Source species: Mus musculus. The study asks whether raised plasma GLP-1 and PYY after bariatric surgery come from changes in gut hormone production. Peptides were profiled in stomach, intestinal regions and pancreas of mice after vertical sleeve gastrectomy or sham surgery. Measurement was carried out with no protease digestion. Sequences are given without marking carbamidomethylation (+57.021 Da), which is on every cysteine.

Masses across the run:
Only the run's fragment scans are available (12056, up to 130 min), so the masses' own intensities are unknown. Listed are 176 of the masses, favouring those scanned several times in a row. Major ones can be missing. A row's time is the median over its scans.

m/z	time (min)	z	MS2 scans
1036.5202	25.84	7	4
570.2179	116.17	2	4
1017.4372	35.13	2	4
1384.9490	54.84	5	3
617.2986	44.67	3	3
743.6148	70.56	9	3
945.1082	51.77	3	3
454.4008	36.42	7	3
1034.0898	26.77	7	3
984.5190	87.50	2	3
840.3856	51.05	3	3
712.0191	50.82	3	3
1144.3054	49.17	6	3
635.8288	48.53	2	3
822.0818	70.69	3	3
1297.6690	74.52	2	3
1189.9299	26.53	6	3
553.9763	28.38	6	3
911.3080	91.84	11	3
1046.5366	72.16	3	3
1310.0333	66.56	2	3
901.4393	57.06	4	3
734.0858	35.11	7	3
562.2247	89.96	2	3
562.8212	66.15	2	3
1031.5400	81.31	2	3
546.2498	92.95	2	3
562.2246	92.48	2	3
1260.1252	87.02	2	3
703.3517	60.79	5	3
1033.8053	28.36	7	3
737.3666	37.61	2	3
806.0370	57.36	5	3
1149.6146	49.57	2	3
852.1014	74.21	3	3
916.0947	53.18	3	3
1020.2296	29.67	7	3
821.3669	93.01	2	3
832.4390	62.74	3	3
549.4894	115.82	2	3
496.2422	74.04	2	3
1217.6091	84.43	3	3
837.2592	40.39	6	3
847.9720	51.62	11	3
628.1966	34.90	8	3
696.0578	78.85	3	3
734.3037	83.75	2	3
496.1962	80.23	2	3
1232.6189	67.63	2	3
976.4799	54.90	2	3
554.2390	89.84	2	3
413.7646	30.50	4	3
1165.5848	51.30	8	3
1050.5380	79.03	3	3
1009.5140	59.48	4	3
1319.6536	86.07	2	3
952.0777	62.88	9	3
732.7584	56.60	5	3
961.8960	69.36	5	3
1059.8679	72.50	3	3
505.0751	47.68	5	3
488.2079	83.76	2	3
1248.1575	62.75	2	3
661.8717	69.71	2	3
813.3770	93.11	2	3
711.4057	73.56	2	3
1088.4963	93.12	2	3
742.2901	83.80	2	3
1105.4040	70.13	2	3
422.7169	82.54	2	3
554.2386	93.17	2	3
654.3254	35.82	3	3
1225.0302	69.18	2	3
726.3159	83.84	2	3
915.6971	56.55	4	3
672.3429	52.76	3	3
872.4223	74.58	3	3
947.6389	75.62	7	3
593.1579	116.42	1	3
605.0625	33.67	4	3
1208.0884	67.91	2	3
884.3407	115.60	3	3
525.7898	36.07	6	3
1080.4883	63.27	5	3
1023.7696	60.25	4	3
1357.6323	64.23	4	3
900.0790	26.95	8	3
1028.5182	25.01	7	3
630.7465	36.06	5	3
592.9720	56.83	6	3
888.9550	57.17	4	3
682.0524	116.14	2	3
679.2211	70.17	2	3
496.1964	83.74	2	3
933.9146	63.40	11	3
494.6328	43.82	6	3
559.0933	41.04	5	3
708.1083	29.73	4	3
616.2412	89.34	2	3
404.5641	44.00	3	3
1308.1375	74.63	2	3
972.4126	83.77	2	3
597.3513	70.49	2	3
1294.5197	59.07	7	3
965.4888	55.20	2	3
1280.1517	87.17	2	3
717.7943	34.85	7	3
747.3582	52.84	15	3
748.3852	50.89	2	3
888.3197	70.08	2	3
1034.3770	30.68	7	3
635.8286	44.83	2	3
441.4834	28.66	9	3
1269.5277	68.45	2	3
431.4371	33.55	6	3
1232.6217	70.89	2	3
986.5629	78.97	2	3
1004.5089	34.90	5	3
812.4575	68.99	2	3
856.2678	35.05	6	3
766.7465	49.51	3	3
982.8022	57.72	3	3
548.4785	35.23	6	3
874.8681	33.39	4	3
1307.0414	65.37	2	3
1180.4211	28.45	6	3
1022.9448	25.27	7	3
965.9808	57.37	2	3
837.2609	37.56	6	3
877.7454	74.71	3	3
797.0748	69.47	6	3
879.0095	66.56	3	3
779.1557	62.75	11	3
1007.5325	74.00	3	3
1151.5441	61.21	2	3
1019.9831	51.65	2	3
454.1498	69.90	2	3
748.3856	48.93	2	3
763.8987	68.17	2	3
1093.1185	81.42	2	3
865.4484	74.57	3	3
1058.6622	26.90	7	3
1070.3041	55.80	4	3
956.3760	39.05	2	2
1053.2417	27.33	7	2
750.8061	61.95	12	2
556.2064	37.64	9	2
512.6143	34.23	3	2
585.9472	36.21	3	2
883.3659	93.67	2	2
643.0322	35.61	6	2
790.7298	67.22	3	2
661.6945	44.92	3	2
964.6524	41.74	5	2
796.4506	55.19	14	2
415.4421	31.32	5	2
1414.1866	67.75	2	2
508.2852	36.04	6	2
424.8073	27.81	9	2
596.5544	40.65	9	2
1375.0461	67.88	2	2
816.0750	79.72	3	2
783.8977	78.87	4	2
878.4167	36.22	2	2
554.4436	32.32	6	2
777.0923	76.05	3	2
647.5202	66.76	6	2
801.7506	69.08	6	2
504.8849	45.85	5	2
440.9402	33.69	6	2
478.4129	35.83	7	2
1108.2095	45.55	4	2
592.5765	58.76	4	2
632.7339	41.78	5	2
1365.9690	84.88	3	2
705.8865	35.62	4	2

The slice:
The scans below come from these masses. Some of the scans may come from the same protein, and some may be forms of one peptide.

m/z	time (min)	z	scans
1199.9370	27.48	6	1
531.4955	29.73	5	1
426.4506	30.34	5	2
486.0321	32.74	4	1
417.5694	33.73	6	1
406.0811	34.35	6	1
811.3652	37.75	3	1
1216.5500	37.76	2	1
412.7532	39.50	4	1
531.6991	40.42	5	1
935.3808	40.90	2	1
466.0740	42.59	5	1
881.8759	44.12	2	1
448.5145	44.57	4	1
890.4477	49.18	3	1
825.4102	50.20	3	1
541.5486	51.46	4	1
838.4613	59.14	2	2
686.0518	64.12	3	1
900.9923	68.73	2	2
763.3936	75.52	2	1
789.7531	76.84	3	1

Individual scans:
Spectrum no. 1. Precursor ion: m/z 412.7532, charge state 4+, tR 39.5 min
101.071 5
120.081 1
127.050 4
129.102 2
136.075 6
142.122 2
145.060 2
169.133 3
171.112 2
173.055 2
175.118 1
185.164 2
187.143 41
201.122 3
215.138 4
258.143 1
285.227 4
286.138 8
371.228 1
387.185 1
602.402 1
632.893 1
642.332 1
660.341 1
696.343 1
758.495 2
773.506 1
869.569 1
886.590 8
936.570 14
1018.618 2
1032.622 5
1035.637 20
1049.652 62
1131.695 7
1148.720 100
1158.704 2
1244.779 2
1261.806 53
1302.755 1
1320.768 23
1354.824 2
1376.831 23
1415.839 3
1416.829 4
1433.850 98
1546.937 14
Peptide: TLGDIVYKRVSKRI
Posterior probability: 99%
Protein: Fatty acid-binding protein, liver (Fabp1, P12710)
Explained peaks: [(136.075, "imm. Y"), (145.060, "int GD-CO"), (171.112, "int LG"), (173.055, "int GD"), (187.143, "a2+"), (215.138, "b2+"), (286.138, "int LGD"), (387.185, "b4+"), (758.495, "y6+"), (869.569, "y7-NH3+"), (886.590, "y7+"), (1032.622, "y8-NH3+"), (1049.652, "y8+"), (1131.695, "y9-NH3+"), (1148.720, "y9+"), (1244.779, "y10-NH3+"), (1261.806, "y10+"), (1376.831, "y11+"), (1415.839, "y12-H2O+"), (1416.829, "y12-NH3+"), (1433.850, "y12+"), (1546.937, "y13+")]

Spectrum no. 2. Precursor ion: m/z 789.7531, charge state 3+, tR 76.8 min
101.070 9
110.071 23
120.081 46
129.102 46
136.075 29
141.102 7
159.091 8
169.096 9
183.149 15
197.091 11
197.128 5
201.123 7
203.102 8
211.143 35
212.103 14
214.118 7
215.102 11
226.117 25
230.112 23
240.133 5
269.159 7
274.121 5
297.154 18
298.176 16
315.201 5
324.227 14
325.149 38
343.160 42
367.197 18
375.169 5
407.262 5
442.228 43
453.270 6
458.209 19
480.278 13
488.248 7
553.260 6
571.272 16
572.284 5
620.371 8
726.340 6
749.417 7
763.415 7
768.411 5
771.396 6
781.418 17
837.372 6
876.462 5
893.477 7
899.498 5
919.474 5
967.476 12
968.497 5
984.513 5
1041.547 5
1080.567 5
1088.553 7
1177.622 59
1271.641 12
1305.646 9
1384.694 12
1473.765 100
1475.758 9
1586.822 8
Peptide: (ac)-ATQVEPLLPAGAPLLQAEEHGLA
Posterior probability: 90%
Protein: La-related protein 1 (Larp1, Q6ZQ58)
Explained peaks: [(101.070, "imm. Q"), (110.071, "imm. H"), (141.102, "int PA-CO"), (169.096, "int PA"), (183.149, "int PL-CO"), (197.091, "b2-H2O+"), (211.143, "int PL"), (212.103, "int TQ-H2O"), (215.102, "b2+"), (226.117, "int PAG"), (230.112, "int TQ"), (297.154, "int PAGA"), (324.227, "int PLL"), (325.149, "b3-H2O+"), (343.160, "b3+"), (442.228, "b4+"), (453.270, "int EPLL"), (553.260, "b5-H2O+"), (571.272, "b5+"), (726.340, "y7+"), (837.372, "y8-NH3+"), (967.476, "y9+"), (1080.567, "y10+"), (1177.622, "y11+"), (1473.765, "y15+")]

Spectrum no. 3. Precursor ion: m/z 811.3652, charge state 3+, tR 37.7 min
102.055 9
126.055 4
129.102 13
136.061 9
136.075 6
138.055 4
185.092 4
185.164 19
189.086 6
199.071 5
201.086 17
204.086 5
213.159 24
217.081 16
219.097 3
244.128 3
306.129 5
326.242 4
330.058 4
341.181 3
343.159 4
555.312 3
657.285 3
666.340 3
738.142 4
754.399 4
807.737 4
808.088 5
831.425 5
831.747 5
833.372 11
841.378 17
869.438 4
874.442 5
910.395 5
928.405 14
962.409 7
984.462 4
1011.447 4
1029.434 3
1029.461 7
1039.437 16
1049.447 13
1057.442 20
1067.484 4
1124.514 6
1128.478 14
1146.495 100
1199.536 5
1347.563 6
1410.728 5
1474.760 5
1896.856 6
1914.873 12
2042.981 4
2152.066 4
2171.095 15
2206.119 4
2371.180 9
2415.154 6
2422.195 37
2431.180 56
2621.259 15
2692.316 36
Peptide: VLLNDQADDTGGSPSENRGAESEA
Posterior probability: 99%
Protein: DCC-interacting protein 13-beta (Appl2, Q8K3G9)
Explained peaks: [(102.055, "imm. E"), (185.164, "a2+"), (201.086, "y2-H2O+"), (213.159, "b2+"), (219.097, "y2+"), (306.129, "y3+"), (326.242, "b3+"), (343.159, "int LND"), (555.312, "b5+"), (666.340, "b6-NH3+"), (754.399, "b7+"), (833.372, "y8+"), (869.438, "b8+"), (962.409, "y9+"), (984.462, "b9+"), (1049.447, "y10+"), (1067.484, "b10-H2O+"), (1124.514, "b11-H2O+"), (1128.478, "y11-H2O+"), (1146.495, "y11+"), (1199.536, "b12+"), (1347.563, "y14+")]

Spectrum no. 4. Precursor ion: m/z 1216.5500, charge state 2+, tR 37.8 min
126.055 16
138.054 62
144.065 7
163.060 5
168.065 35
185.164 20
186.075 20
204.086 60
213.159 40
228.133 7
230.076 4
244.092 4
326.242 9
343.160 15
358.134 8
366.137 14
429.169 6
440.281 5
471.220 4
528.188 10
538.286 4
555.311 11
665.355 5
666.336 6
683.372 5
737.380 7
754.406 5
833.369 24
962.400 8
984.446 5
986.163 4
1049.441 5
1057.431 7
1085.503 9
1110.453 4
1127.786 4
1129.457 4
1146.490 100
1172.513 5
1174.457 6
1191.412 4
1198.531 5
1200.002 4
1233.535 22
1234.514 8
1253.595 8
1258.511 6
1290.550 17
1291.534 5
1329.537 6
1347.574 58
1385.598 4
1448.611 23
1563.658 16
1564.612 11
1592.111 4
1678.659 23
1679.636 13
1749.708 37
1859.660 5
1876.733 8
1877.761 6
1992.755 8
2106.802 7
Same neutral mass as scan 3, in a different charge state and at about the same time. The peaks in common include that scan's b5+, b7+, b9+, y8+, y9+, y10+, y11+ and y14+.
Peptide: VLLNDQADDTGGSPSENRGAESEA
Posterior probability: 99%
Protein: DCC-interacting protein 13-beta (Appl2, Q8K3G9)
Explained peaks: [(185.164, "a2+"), (213.159, "b2+"), (228.133, "int LN"), (230.076, "int ND"), (244.092, "int DQ"), (326.242, "b3+"), (343.160, "int LND"), (358.134, "int NDQ"), (429.169, "int NDQA"), (440.281, "b4+"), (471.220, "int LNDQ"), (538.286, "b5-NH3+"), (555.311, "b5+"), (665.355, "b6-H2O+"), (666.336, "b6-NH3+"), (683.372, "b6+"), (737.380, "b7-NH3+"), (754.406, "b7+"), (833.369, "y8+"), (962.400, "y9+"), (984.446, "b9+"), (1049.441, "y10+"), (1085.503, "b10+"), (1110.453, "y22++"), (1129.457, "y11-NH3+"), (1146.490, "y11+"), (1233.535, "y12+"), (1290.550, "y13+"), (1329.537, "y14-H2O+"), (1347.574, "y14+"), (1448.611, "y15+"), (1563.658, "y16+"), (1678.659, "y17+"), (1749.708, "y18+"), (1877.761, "y19+"), (1992.755, "y20+"), (2106.802, "y21+")]

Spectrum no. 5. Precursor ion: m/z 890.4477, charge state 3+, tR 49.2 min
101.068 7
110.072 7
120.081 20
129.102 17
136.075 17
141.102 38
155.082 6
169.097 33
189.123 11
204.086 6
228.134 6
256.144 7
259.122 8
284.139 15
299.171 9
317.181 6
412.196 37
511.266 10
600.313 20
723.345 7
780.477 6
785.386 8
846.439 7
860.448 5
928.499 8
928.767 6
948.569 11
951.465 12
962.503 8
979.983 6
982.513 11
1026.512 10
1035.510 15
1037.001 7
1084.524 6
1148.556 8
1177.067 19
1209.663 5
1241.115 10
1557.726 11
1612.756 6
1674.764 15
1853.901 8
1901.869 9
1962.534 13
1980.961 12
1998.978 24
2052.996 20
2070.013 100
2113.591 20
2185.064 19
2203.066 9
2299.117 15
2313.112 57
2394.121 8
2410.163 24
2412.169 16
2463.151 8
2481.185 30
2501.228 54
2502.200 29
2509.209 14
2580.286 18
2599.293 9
Peptide: APPVQSRIVGGFNCEKNSQPWQVA
Posterior probability: 45%
Close rivals: APPLQSRVVGGFNCEKNSQPWQVA (45%)
Protein: Kallikrein-1 (Klk1, P15947), if the peptide is right
Explained peaks, assuming the first: [(120.081, "imm. F"), (141.102, "a2+"), (169.097, "b2+"), (189.123, "y2+"), (228.134, "int VQ"), (256.144, "int PW-CO"), (284.139, "int PW"), (299.171, "y3-H2O+"), (317.181, "y3+"), (412.196, "int QPW"), (511.266, "int PWQV"), (600.313, "y5+"), (948.569, "b9+"), (1026.512, "b19-H2O++"), (1035.510, "b19++"), (1037.001, "y18-NH3++"), (1177.067, "b21++"), (1209.663, "b12+"), (1241.115, "b22++"), (2052.996, "b19-NH3+"), (2070.013, "b19+"), (2481.185, "b22+"), (2501.228, "y22+"), (2580.286, "b23+")]

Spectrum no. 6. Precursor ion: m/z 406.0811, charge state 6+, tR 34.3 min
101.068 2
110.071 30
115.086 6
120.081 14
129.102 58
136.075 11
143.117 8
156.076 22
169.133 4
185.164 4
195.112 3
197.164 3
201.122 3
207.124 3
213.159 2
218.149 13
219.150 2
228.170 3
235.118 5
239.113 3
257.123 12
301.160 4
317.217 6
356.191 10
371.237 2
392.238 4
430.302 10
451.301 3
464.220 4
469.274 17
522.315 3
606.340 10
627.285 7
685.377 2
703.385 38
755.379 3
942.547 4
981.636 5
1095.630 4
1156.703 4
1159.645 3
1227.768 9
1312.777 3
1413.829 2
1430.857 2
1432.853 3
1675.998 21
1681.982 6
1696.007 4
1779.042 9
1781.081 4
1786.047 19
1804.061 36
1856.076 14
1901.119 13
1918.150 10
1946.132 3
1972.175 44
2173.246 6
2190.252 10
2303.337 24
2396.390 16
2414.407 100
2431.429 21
Peptide: KLCKVRKIFVGTKGIPHLVTH
Posterior probability: 99%
Protein: Small ribosomal subunit protein eS4 (Rps4x, P62702)
Explained peaks: [(110.071, "imm. H"), (120.081, "imm. F"), (156.076, "y1+"), (239.113, "y2-H2O+"), (257.123, "y2+"), (356.191, "y3+"), (469.274, "y4+"), (685.377, "y6-H2O+"), (703.385, "y6+"), (1095.630, "y19++"), (1156.703, "b9-NH3+"), (1159.645, "y11+"), (1312.777, "b11-NH3+"), (1413.829, "b12-NH3+"), (1430.857, "b12+"), (1786.047, "y16-NH3+"), (1946.132, "b17-NH3+"), (2173.246, "y19-NH3+"), (2190.252, "y19+"), (2303.337, "y20+"), (2431.429, "precursor+")]

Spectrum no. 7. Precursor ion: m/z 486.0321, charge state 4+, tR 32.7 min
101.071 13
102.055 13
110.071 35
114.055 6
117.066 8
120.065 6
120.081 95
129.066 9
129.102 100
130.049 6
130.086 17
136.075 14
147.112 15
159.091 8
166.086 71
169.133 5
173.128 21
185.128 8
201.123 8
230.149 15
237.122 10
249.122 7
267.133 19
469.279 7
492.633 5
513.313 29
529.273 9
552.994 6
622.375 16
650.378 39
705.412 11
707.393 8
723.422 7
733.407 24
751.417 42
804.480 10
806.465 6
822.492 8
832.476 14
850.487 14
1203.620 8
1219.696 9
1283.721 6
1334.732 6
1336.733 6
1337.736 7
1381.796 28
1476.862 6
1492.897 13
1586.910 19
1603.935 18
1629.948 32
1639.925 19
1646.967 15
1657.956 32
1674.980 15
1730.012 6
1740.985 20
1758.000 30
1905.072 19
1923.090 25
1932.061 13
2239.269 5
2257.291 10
Peptide: RLVSGHTVAKGLKGAQATF
Posterior probability: 90%
Protein: Bile salt-activated lipase (Cel, Q64285)
Explained peaks: [(101.071, "imm. Q"), (110.071, "imm. H"), (120.081, "imm. F"), (129.066, "int GA"), (166.086, "y1+"), (173.128, "int TV-CO"), (201.123, "int TV"), (249.122, "y2-H2O+"), (267.133, "y2+"), (492.633, "b15+++"), (513.313, "b5+"), (622.375, "a6+"), (650.378, "b6+"), (723.422, "a7+"), (733.407, "b7-H2O+"), (751.417, "b7+"), (822.492, "a8+"), (832.476, "b8-H2O+"), (850.487, "b8+"), (1586.910, "b16-NH3+"), (1603.935, "b16+"), (1646.967, "a17+"), (1657.956, "b17-NH3+"), (1674.980, "b17+"), (1758.000, "b18-H2O+")]

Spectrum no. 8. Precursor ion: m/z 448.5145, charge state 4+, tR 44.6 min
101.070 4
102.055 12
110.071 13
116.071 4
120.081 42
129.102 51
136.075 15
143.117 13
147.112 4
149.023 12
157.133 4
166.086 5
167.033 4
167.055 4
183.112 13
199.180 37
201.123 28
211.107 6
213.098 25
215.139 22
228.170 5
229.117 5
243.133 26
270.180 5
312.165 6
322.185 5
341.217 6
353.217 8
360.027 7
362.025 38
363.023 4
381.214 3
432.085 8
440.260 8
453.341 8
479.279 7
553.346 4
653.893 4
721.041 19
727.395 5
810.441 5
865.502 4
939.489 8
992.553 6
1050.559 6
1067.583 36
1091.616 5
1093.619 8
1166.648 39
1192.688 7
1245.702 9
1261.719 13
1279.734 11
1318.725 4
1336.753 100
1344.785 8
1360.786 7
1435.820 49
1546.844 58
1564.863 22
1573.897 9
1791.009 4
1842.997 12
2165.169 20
Peptide: LLEVGIVKEEQLKVHG
Posterior probability: 99%
Protein: Eukaryotic translation initiation factor 1b (Eif1b, Q9CXU9)
Explained peaks: [(101.070, "imm. Q"), (102.055, "imm. E"), (110.071, "imm. H"), (199.180, "a2+"), (201.123, "int EV-CO"), (211.107, "int EV-H2O"), (213.098, "y2+"), (215.139, "int LE-CO"), (228.170, "int VK"), (229.117, "int EV"), (243.133, "int LE"), (270.180, "int VGI"), (312.165, "y3+"), (440.260, "y4+"), (479.279, "y13+++"), (553.346, "y5+"), (810.441, "y7+"), (939.489, "y8+"), (1050.559, "y9-NH3+"), (1067.583, "y9+"), (1093.619, "b10-NH3+"), (1166.648, "y10+"), (1261.719, "y11-H2O+"), (1279.734, "y11+"), (1336.753, "y12+"), (1435.820, "y13+"), (1546.844, "y14-H2O+"), (1564.863, "y14+")]

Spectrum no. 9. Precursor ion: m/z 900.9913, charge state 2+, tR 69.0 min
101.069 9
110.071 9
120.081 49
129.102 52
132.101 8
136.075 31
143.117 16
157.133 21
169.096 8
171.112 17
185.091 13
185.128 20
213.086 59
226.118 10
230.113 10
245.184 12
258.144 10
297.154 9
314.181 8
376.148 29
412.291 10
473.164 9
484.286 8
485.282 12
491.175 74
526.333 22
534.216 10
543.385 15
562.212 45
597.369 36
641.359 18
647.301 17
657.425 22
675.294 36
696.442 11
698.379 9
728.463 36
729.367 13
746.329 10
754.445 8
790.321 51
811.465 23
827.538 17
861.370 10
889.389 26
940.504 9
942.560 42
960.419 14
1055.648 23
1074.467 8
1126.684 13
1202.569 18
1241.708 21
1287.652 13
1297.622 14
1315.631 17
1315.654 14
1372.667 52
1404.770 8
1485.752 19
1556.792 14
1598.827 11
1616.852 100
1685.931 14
Peptide: LAPDYDALDVANKIGII
Posterior probability: 99%
Protein: Large ribosomal subunit protein uL23 (Rpl23a, P62751)
Explained peaks: [(132.101, "y1+"), (136.075, "imm. Y"), (157.133, "a2+"), (185.128, "b2+"), (245.184, "y2+"), (314.181, "int ANK"), (376.148, "int PDY"), (412.291, "int KIGI"), (491.175, "int PDYD"), (543.385, "y5+"), (562.212, "int PDYDA"), (647.301, "a6+"), (657.425, "y6+"), (675.294, "b6+"), (728.463, "y7+"), (746.329, "b7+"), (827.538, "y8+"), (942.560, "y9+"), (1055.648, "y10+"), (1126.684, "y11+"), (1241.708, "y12+"), (1404.770, "y13+"), (1556.792, "b15+"), (1598.827, "y15-H2O+"), (1616.852, "y15+")]

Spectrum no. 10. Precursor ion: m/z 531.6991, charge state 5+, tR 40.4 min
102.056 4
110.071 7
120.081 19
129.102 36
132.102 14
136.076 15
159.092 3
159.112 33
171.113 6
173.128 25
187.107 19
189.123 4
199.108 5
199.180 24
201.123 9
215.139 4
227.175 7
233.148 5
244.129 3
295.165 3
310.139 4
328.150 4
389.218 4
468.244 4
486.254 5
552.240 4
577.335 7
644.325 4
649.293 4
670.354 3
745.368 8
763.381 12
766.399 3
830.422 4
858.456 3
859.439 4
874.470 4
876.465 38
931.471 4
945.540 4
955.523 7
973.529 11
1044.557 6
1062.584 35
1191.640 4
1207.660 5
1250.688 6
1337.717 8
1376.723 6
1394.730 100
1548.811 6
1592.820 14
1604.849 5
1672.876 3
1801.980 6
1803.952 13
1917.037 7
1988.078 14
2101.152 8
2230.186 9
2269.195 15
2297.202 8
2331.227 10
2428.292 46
Peptide: LIPTEIALAQHKAHAKSAKTYSYL
Posterior probability: 90%
Protein: Bile salt-activated lipase (Cel, Q64285)
Explained peaks: [(102.056, "imm. E"), (110.071, "imm. H"), (132.102, "y1+"), (136.076, "imm. Y"), (199.180, "a2+"), (227.175, "b2+"), (295.165, "y2+"), (310.139, "int PTE-H2O"), (328.150, "int PTE"), (670.354, "y12++"), (858.456, "y15-NH3++"), (1604.849, "y14+"), (1803.952, "y16+"), (1917.037, "y17+"), (1988.078, "y18+"), (2101.152, "y19+"), (2230.186, "y20+"), (2331.227, "y21+"), (2428.292, "y22+")]

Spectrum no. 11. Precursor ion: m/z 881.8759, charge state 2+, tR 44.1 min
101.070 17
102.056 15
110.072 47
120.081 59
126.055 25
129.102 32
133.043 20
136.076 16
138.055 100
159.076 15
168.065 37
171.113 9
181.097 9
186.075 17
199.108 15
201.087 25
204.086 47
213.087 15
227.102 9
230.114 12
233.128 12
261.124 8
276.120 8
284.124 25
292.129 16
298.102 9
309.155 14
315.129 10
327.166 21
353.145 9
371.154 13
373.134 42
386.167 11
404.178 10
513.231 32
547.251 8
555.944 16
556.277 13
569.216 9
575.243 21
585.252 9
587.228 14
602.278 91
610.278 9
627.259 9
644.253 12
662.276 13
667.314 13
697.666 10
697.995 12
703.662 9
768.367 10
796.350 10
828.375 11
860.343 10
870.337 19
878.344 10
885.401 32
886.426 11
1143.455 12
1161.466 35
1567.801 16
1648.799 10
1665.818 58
Peptide: SGFPDASSEGPEPTQGEA
Posterior probability: 90%
Protein: Caveolae-associated protein 1 (Cavin1, O54724)
Explained peaks: [(101.070, "imm. Q"), (102.056, "imm. E"), (120.081, "imm. F"), (201.087, "y2-H2O+"), (276.120, "y3+"), (284.124, "int PDA"), (292.129, "b3+"), (309.155, "int PTQ-H2O"), (315.129, "int QGE"), (327.166, "int PTQ"), (371.154, "int PDAS"), (386.167, "y4-H2O+"), (404.178, "y4+"), (513.231, "int PTQGE"), (547.251, "a6+"), (575.243, "b6+"), (585.252, "y6-NH3+"), (587.228, "int PDASSE"), (602.278, "y6+"), (662.276, "b7+"), (828.375, "y8+"), (860.343, "b9-H2O+"), (878.344, "b9+"), (885.401, "y9+"), (1143.455, "b12-H2O+"), (1161.466, "b12+")]

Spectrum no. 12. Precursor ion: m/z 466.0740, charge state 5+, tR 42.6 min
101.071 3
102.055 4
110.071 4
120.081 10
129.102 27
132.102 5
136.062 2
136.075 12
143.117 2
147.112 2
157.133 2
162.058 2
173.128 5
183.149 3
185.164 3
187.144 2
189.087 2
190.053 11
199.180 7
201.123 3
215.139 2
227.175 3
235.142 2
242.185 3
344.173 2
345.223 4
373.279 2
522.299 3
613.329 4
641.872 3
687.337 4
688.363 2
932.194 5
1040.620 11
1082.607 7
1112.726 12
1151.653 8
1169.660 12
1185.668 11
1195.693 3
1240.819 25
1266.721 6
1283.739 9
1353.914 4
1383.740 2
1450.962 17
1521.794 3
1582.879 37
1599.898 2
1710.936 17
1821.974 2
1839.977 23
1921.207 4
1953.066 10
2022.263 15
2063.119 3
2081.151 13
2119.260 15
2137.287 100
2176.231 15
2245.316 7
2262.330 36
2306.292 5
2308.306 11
Peptide: (ac)-M(ox)DTSRVQPIKLARVTKVLGR
Posterior probability: 90%
Protein: Small ribosomal subunit protein eS28 (Rps28, P62858)
Explained peaks: [(101.071, "imm. Q"), (162.058, "a1+"), (190.053, "b1+"), (345.223, "y3+"), (1112.726, "y10+"), (1240.819, "y11+"), (1353.914, "y12+"), (1450.962, "y13+"), (1921.207, "y17+"), (2022.263, "y18+"), (2119.260, "y19-H2O+"), (2137.287, "y19+")]

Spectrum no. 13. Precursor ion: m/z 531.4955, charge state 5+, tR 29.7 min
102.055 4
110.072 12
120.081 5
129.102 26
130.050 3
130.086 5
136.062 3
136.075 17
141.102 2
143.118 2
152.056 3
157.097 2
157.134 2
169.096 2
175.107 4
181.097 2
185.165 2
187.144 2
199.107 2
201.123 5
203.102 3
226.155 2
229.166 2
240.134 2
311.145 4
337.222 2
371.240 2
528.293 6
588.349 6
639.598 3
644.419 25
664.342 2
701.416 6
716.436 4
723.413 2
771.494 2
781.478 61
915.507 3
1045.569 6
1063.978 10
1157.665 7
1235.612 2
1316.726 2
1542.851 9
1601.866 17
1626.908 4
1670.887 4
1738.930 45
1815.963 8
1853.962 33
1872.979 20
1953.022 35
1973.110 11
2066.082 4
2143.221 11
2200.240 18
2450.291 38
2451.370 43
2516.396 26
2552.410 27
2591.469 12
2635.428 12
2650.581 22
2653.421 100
Peptide: TTTRKIVDGRVVSETNDTRVLRH
Posterior probability: 90%
Protein: Keratin, type I cytoskeletal 18 (Krt18, P05784) (or a close relative)
Explained peaks: [(102.055, "imm. E"), (110.072, "imm. H"), (175.107, "a2+"), (203.102, "b2+"), (588.349, "b5+"), (664.342, "y11++"), (781.478, "y6+"), (1542.851, "b14+"), (1626.908, "b15-NH3+"), (1738.930, "y15+"), (1853.962, "y16+"), (1872.979, "b17+"), (1953.022, "y17+"), (2066.082, "y18+"), (2451.370, "y21+"), (2552.410, "y22+")]

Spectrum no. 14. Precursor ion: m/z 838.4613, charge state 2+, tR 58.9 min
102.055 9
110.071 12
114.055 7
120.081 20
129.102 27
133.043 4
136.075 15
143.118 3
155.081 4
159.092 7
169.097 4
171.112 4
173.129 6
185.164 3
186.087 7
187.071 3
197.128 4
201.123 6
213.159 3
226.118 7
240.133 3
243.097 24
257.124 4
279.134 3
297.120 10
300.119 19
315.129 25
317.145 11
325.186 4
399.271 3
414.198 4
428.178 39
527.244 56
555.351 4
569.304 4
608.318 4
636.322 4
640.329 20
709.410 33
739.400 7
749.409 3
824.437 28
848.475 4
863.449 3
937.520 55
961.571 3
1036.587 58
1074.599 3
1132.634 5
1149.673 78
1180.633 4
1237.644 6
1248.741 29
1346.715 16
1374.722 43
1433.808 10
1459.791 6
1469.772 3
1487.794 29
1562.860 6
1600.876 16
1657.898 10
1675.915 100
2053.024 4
Peptide: (ac)-AEGQVLVLDGRGHLLG
Posterior probability: 99%
Protein: Large ribosomal subunit protein uL13 (Rpl13a, P19253)
Explained peaks: [(102.055, "imm. E"), (110.071, "imm. H"), (114.055, "b1+"), (171.112, "y2-H2O+"), (185.164, "int VL-CO"), (186.087, "int GQ"), (187.071, "int EG"), (213.159, "int VL"), (243.097, "b2+"), (297.120, "int EGQ-H2O"), (300.119, "b3+"), (315.129, "int EGQ"), (414.198, "int EGQV"), (428.178, "b4+"), (527.244, "b5+"), (640.329, "b6+"), (709.410, "y7+"), (739.400, "b7+"), (824.437, "y8+"), (937.520, "y9+"), (1036.587, "y10+"), (1149.673, "y11+"), (1180.633, "b11+"), (1237.644, "b12+"), (1248.741, "y12+"), (1346.715, "a13+"), (1374.722, "b13+"), (1433.808, "y14+"), (1459.791, "a14+"), (1469.772, "b14-H2O+"), (1487.794, "b14+"), (1562.860, "y15+"), (1600.876, "b15+"), (1675.915, "precursor+")]

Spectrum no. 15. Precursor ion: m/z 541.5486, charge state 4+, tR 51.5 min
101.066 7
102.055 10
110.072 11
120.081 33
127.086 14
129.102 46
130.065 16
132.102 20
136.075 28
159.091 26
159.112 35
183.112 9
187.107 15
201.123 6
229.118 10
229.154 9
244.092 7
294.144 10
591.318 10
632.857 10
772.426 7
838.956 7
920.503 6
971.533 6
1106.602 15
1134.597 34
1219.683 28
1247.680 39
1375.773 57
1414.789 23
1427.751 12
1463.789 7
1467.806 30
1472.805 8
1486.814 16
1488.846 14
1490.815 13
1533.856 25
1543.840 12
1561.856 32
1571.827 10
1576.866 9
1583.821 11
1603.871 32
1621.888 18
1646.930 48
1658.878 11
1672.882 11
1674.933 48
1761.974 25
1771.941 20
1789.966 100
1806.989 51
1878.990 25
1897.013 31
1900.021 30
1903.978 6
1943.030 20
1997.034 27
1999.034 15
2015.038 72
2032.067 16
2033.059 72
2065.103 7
Peptide: SVGIRTRNSYIKWLDQNL
Posterior probability: 99%
Protein: Neutral cholesterol ester hydrolase 1 (Nceh1, Q8BLF1)
Explained peaks: [(132.102, "y1+"), (136.075, "imm. Y"), (159.091, "imm. W"), (159.112, "a2+"), (187.107, "b2+"), (229.118, "y2-NH3+"), (244.092, "int DQ"), (772.426, "b13-H2O++"), (971.533, "b9+"), (1106.602, "a10+"), (1134.597, "b10+"), (1219.683, "a11+"), (1247.680, "b11+"), (1375.773, "b12+"), (1533.856, "a13+"), (1543.840, "b13-H2O+"), (1561.856, "b13+"), (1674.933, "b14+"), (1761.974, "a15+"), (1771.941, "b15-H2O+"), (1789.966, "b15+"), (1900.021, "b16-H2O+"), (2015.038, "b17-NH3+"), (2032.067, "b17+")]

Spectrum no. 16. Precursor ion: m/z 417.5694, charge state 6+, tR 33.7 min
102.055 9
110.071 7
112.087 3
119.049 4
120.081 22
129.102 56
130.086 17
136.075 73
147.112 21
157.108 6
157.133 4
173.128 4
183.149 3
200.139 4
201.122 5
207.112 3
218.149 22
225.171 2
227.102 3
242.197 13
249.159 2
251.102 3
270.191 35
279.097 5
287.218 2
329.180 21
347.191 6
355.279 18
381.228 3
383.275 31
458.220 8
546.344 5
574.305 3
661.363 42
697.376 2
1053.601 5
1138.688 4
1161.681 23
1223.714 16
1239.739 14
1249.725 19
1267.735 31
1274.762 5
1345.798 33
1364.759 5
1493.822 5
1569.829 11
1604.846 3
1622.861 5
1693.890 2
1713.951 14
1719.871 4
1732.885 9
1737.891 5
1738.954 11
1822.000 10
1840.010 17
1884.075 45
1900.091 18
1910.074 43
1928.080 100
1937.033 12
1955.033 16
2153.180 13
Peptide: RLIYDTKGRFAVHRITPEEAK
Posterior probability: 99%
Protein: Small ribosomal subunit protein eS4 (Rps4x, P62702)
Explained peaks: [(102.055, "imm. E"), (110.071, "imm. H"), (112.087, "imm. R-NH3"), (120.081, "imm. F"), (129.102, "y1-H2O+"), (130.086, "y1-NH3+"), (136.075, "imm. Y"), (147.112, "y1+"), (200.139, "y2-H2O+"), (201.122, "y2-NH3+"), (218.149, "y2+"), (227.102, "int PE"), (242.197, "a2+"), (251.102, "int YD-CO"), (270.191, "b2+"), (279.097, "int YD"), (329.180, "y3-H2O+"), (347.191, "y3+"), (355.279, "a3+"), (383.275, "b3+"), (458.220, "y4-H2O+"), (661.363, "b5+"), (1713.951, "b14+"), (1738.954, "y15+"), (1822.000, "y16-H2O+"), (1840.010, "y16+"), (1900.091, "a16+"), (1910.074, "b16-H2O+"), (1928.080, "b16+"), (1937.033, "y17-H2O+"), (1955.033, "y17+")]

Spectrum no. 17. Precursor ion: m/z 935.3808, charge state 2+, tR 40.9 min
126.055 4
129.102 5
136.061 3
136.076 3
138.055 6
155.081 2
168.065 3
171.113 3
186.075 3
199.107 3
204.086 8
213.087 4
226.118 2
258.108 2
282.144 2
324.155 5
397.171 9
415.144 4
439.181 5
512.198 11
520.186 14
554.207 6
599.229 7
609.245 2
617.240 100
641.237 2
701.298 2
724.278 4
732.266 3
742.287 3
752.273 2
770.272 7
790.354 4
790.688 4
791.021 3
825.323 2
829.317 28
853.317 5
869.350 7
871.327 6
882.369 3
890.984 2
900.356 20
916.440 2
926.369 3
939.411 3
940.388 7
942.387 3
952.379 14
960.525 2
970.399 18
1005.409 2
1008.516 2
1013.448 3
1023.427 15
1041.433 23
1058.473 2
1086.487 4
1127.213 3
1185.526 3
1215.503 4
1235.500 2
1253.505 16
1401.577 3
Peptide: TPPEDDSEVAPDPPSDDS
Posterior probability: 99%
Protein: Bile salt-activated lipase (Cel, Q64285)
Explained peaks: [(171.113, "a2+"), (199.107, "b2+"), (213.087, "int PD"), (282.144, "int PPS"), (324.155, "int PPE"), (397.171, "int DPPS"), (415.144, "int PSDD"), (439.181, "int PPED"), (512.198, "int PPSDD"), (520.186, "y5+"), (554.207, "int PPEDD"), (599.229, "y6-H2O+"), (617.240, "y6+"), (641.237, "int PPEDDS"), (724.278, "b7-H2O+"), (732.266, "y7+"), (742.287, "b7+"), (829.317, "y8+"), (853.317, "b8-H2O+"), (871.327, "b8+"), (900.356, "y9+"), (926.369, "precursor-H2O++"), (952.379, "b9-H2O+"), (970.399, "b9+"), (1023.427, "b10-H2O+"), (1041.433, "b10+"), (1215.503, "y12+"), (1235.500, "b12-H2O+"), (1253.505, "b12+")]

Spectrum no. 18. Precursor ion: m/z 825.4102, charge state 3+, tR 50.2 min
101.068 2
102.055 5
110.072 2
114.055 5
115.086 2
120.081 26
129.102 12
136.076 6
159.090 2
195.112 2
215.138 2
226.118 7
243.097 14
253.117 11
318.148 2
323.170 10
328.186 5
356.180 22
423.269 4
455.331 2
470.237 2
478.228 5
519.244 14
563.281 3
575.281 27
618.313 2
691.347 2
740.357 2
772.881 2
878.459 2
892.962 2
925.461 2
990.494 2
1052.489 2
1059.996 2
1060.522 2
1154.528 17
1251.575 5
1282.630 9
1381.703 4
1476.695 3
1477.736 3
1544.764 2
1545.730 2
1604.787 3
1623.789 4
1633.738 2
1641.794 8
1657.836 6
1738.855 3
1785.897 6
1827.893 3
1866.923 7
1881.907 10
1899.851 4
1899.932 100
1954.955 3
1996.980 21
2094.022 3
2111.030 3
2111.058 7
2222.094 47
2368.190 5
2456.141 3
Peptide: (ac)-AELYVKPGNKERGWNDPPQFS
Posterior probability: 99%
Protein: Steroid receptor RNA activator 1 (Sra1, Q80VJ2)
Explained peaks: [(102.055, "imm. E"), (114.055, "b1+"), (120.081, "imm. F"), (136.076, "imm. Y"), (159.090, "imm. W"), (195.112, "int PP"), (226.118, "int PQ"), (243.097, "b2+"), (253.117, "y2+"), (323.170, "int PPQ"), (328.186, "a3+"), (356.180, "b3+"), (470.237, "int PPQF"), (478.228, "y4+"), (519.244, "b4+"), (575.281, "y5+"), (618.313, "b5+"), (892.962, "b15++"), (1881.907, "b16-H2O+"), (1899.932, "b16+"), (1996.980, "b17+"), (2094.022, "b18+"), (2222.094, "b19+")]

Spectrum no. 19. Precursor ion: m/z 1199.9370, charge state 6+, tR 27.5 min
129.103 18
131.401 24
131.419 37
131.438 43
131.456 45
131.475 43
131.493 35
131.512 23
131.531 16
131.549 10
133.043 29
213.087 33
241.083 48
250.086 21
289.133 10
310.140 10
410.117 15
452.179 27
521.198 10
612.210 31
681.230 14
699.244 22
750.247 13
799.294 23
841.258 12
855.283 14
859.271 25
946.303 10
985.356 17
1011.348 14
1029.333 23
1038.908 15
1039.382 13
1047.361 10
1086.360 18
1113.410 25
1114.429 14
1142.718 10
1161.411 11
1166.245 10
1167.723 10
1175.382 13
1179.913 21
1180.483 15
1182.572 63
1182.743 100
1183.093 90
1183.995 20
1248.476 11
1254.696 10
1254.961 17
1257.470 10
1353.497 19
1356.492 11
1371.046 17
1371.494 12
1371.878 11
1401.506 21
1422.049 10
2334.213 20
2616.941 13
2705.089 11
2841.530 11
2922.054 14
Peptide: unidentified

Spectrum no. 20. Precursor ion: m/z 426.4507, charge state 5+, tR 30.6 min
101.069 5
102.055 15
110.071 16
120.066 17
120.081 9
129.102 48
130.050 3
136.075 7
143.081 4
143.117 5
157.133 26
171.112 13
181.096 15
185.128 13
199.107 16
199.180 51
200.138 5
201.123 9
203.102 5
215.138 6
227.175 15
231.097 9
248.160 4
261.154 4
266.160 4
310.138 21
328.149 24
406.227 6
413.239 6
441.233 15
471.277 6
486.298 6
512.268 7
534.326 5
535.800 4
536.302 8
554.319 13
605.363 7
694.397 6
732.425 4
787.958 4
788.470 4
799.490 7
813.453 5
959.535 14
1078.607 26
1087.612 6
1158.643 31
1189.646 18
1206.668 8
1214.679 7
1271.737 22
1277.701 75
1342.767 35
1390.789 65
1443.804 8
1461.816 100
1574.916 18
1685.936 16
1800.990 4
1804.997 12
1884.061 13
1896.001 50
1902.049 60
Against scan 10, the neutral mass is about 526.24 Da lighter. Recurring here: scan 10's b2+. Moved by the same mass: scan 10's y14+ to 1078.607 (y10+ here), y16+ to 1277.701 (y12+ here), y17+ to 1390.789 (y13+ here), y18+ to 1461.816 (y14+ here), y19+ to 1574.916 (y15+ here).
Peptide: LIPTEIALAQHKAHAKSAKT
Posterior probability: 99%
Protein: Bile salt-activated lipase (Cel, Q64285)
Explained peaks: [(101.069, "imm. Q"), (102.055, "y1-H2O+"), (110.071, "imm. H"), (120.066, "y1+"), (157.133, "int IA-CO"), (171.112, "int PT-CO"), (181.096, "int PT-H2O"), (185.128, "int IA"), (199.107, "int PT"), (199.180, "a2+"), (200.138, "int KA"), (203.102, "int TE-CO"), (227.175, "b2+"), (231.097, "int TE"), (248.160, "y2+"), (266.160, "int HK"), (310.138, "int PTE-H2O"), (328.149, "int PTE"), (406.227, "y4+"), (441.233, "int IPTE"), (471.277, "y9++"), (512.268, "int PTEIA"), (534.326, "y5+"), (536.302, "b5-H2O+"), (554.319, "b5+"), (605.363, "y6+"), (787.958, "y15++"), (813.453, "y8+"), (1078.607, "y10+"), (1189.646, "y11-NH3+"), (1206.668, "y11+"), (1277.701, "y12+"), (1390.789, "y13+"), (1443.804, "y14-H2O+"), (1461.816, "y14+"), (1574.916, "y15+"), (1685.936, "y16-H2O+"), (1804.997, "y17+"), (1884.061, "y18-H2O+"), (1902.049, "y18+")]

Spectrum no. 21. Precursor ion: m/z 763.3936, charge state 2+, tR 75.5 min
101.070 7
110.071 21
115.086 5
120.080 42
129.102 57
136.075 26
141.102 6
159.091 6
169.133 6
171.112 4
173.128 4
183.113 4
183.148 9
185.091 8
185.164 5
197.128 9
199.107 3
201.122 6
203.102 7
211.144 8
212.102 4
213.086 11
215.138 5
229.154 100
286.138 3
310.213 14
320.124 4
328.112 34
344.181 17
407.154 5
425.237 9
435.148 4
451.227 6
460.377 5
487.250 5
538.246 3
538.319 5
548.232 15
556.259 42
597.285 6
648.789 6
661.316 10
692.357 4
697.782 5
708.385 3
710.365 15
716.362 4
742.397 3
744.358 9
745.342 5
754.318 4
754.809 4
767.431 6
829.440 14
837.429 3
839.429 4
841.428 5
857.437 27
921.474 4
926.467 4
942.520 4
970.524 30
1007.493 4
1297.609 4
Peptide: IPVIDGDFIPDDPI
Posterior probability: 99%
Protein: Bile salt-activated lipase (Cel, Q64285)
Explained peaks: [(120.080, "imm. F"), (169.133, "int PV-CO"), (183.148, "a2+"), (185.091, "int PD-CO"), (197.128, "int PV"), (211.144, "b2+"), (213.086, "int PD"), (229.154, "y2+"), (286.138, "int IDG"), (310.213, "b3+"), (320.124, "int GDF"), (328.112, "int PDD"), (344.181, "y3+"), (425.237, "int PVID"), (435.148, "int DGDF"), (538.246, "y5-H2O+"), (538.319, "b5+"), (556.259, "y5+"), (597.285, "int PVIDGD"), (692.357, "b7-H2O+"), (710.365, "b7+"), (829.440, "a8+"), (839.429, "b8-H2O+"), (857.437, "b8+"), (942.520, "a9+"), (970.524, "b9+"), (1297.609, "b12+")]

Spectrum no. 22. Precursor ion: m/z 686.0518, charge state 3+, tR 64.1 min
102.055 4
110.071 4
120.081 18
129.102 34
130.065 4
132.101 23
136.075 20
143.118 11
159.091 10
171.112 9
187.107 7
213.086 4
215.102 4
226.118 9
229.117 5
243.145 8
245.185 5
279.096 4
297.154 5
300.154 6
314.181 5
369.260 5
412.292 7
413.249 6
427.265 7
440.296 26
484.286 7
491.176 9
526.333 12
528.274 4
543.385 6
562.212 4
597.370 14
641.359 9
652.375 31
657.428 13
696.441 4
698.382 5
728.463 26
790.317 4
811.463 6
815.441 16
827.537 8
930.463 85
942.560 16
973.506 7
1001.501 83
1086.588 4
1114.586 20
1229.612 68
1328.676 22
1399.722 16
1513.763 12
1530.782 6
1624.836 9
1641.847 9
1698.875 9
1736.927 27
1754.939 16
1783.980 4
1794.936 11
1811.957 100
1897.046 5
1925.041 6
Compared with scan 9, this peptide measures about 255.17 Da heavier. Recurring here: that scan's y1+, y2+, y5+, y6+, y7+, y8+ and y9+. Moved by the same mass: that scan's b2+ to 440.296 (b4+ here), b6+ to 930.463 (b8+ here), b7+ to 1001.501 (b9+ here), b15+ to 1811.957 (b17+ here).
Peptide: VRLAPDYDALDVANKIGII
Posterior probability: 99%
Protein: Large ribosomal subunit protein uL23 (Rpl23a, P62751)
Explained peaks: [(120.081, "b2-NH3++"), (132.101, "y1+"), (136.075, "imm. Y"), (143.118, "int VA-CO"), (171.112, "int VA"), (187.107, "int DV-CO"), (213.086, "int PD"), (215.102, "int DV"), (229.117, "int LD"), (243.145, "int NK"), (245.185, "y2+"), (279.096, "int DY"), (300.154, "int DAL"), (314.181, "int ANK"), (369.260, "b3+"), (412.292, "int KIGI"), (413.249, "int VANK"), (427.265, "int ANKI"), (440.296, "b4+"), (491.176, "int PDYD"), (543.385, "y5+"), (562.212, "int PDYDA"), (652.375, "b6+"), (657.428, "y6+"), (728.463, "y7+"), (815.441, "b7+"), (827.537, "y8+"), (930.463, "b8+"), (942.560, "y9+"), (973.506, "a9+"), (1001.501, "b9+"), (1086.588, "a10+"), (1114.586, "b10+"), (1229.612, "b11+"), (1328.676, "b12+"), (1399.722, "b13+"), (1513.763, "b14+"), (1624.836, "b15-NH3+"), (1641.847, "b15+"), (1736.927, "b16-H2O+"), (1754.939, "b16+"), (1794.936, "b17-NH3+"), (1811.957, "b17+"), (1897.046, "a18+"), (1925.041, "b18+")]

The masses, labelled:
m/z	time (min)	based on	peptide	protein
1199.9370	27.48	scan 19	unassigned	-
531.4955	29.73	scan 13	TTTRKIVDGRVVSETNDTRVLRH	Krt18 (or a close relative)
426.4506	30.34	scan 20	LIPTEIALAQHKAHAKSAKT	Cel
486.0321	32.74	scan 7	RLVSGHTVAKGLKGAQATF	Cel
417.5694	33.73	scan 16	RLIYDTKGRFAVHRITPEEAK	Rps4x
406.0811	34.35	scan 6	KLCKVRKIFVGTKGIPHLVTH	Rps4x
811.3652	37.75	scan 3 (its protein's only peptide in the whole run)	VLLNDQADDTGGSPSENRGAESEA	Appl2 (rests on one peptide)
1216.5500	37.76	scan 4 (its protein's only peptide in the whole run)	VLLNDQADDTGGSPSENRGAESEA	Appl2 (rests on one peptide)
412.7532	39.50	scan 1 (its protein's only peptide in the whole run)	TLGDIVYKRVSKRI	Fabp1 (rests on one peptide)
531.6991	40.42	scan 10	LIPTEIALAQHKAHAKSAKTYSYL	Cel
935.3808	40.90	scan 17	TPPEDDSEVAPDPPSDDS	Cel
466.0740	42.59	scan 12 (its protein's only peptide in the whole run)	(ac)-M(ox)DTSRVQPIKLARVTKVLGR	Rps28 (rests on one peptide)
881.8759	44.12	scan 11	SGFPDASSEGPEPTQGEA	Cavin1
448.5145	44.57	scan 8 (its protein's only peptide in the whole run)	LLEVGIVKEEQLKVHG	Eif1b (rests on one peptide)
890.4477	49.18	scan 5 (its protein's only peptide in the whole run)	APPVQSRIVGGFNCEKNSQPWQVA (only a guess)	Klk1, if the peptide is right (rests on one peptide)
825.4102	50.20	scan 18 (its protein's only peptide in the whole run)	(ac)-AELYVKPGNKERGWNDPPQFS	Sra1 (rests on one peptide)
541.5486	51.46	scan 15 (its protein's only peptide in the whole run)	SVGIRTRNSYIKWLDQNL	Nceh1 (rests on one peptide)
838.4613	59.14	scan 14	(ac)-AEGQVLVLDGRGHLLG	Rpl13a
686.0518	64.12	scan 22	VRLAPDYDALDVANKIGII	Rpl23a
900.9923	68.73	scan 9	LAPDYDALDVANKIGII	Rpl23a
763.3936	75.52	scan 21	IPVIDGDFIPDDPI	Cel
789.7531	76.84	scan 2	(ac)-ATQVEPLLPAGAPLLQAEEHGLA	Larp1

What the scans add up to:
- Scans 6 and 16: 2 peptides of Small ribosomal subunit protein eS4 (Rps4x, P62702). These scans cover residues 100-120 and 122-142 of its 263 residues.
- Scans 7, 10, 17, 20 and 21: 5 peptides of Bile salt-activated lipase (Cel, Q64285). These scans cover residues 308-321, 366-384, 414-437 and 560-577 of its 599 residues.
- Scans 9 and 22: 2 peptides of Large ribosomal subunit protein uL23 (Rpl23a, P62751). These scans cover residues 138-156 of its 156 residues.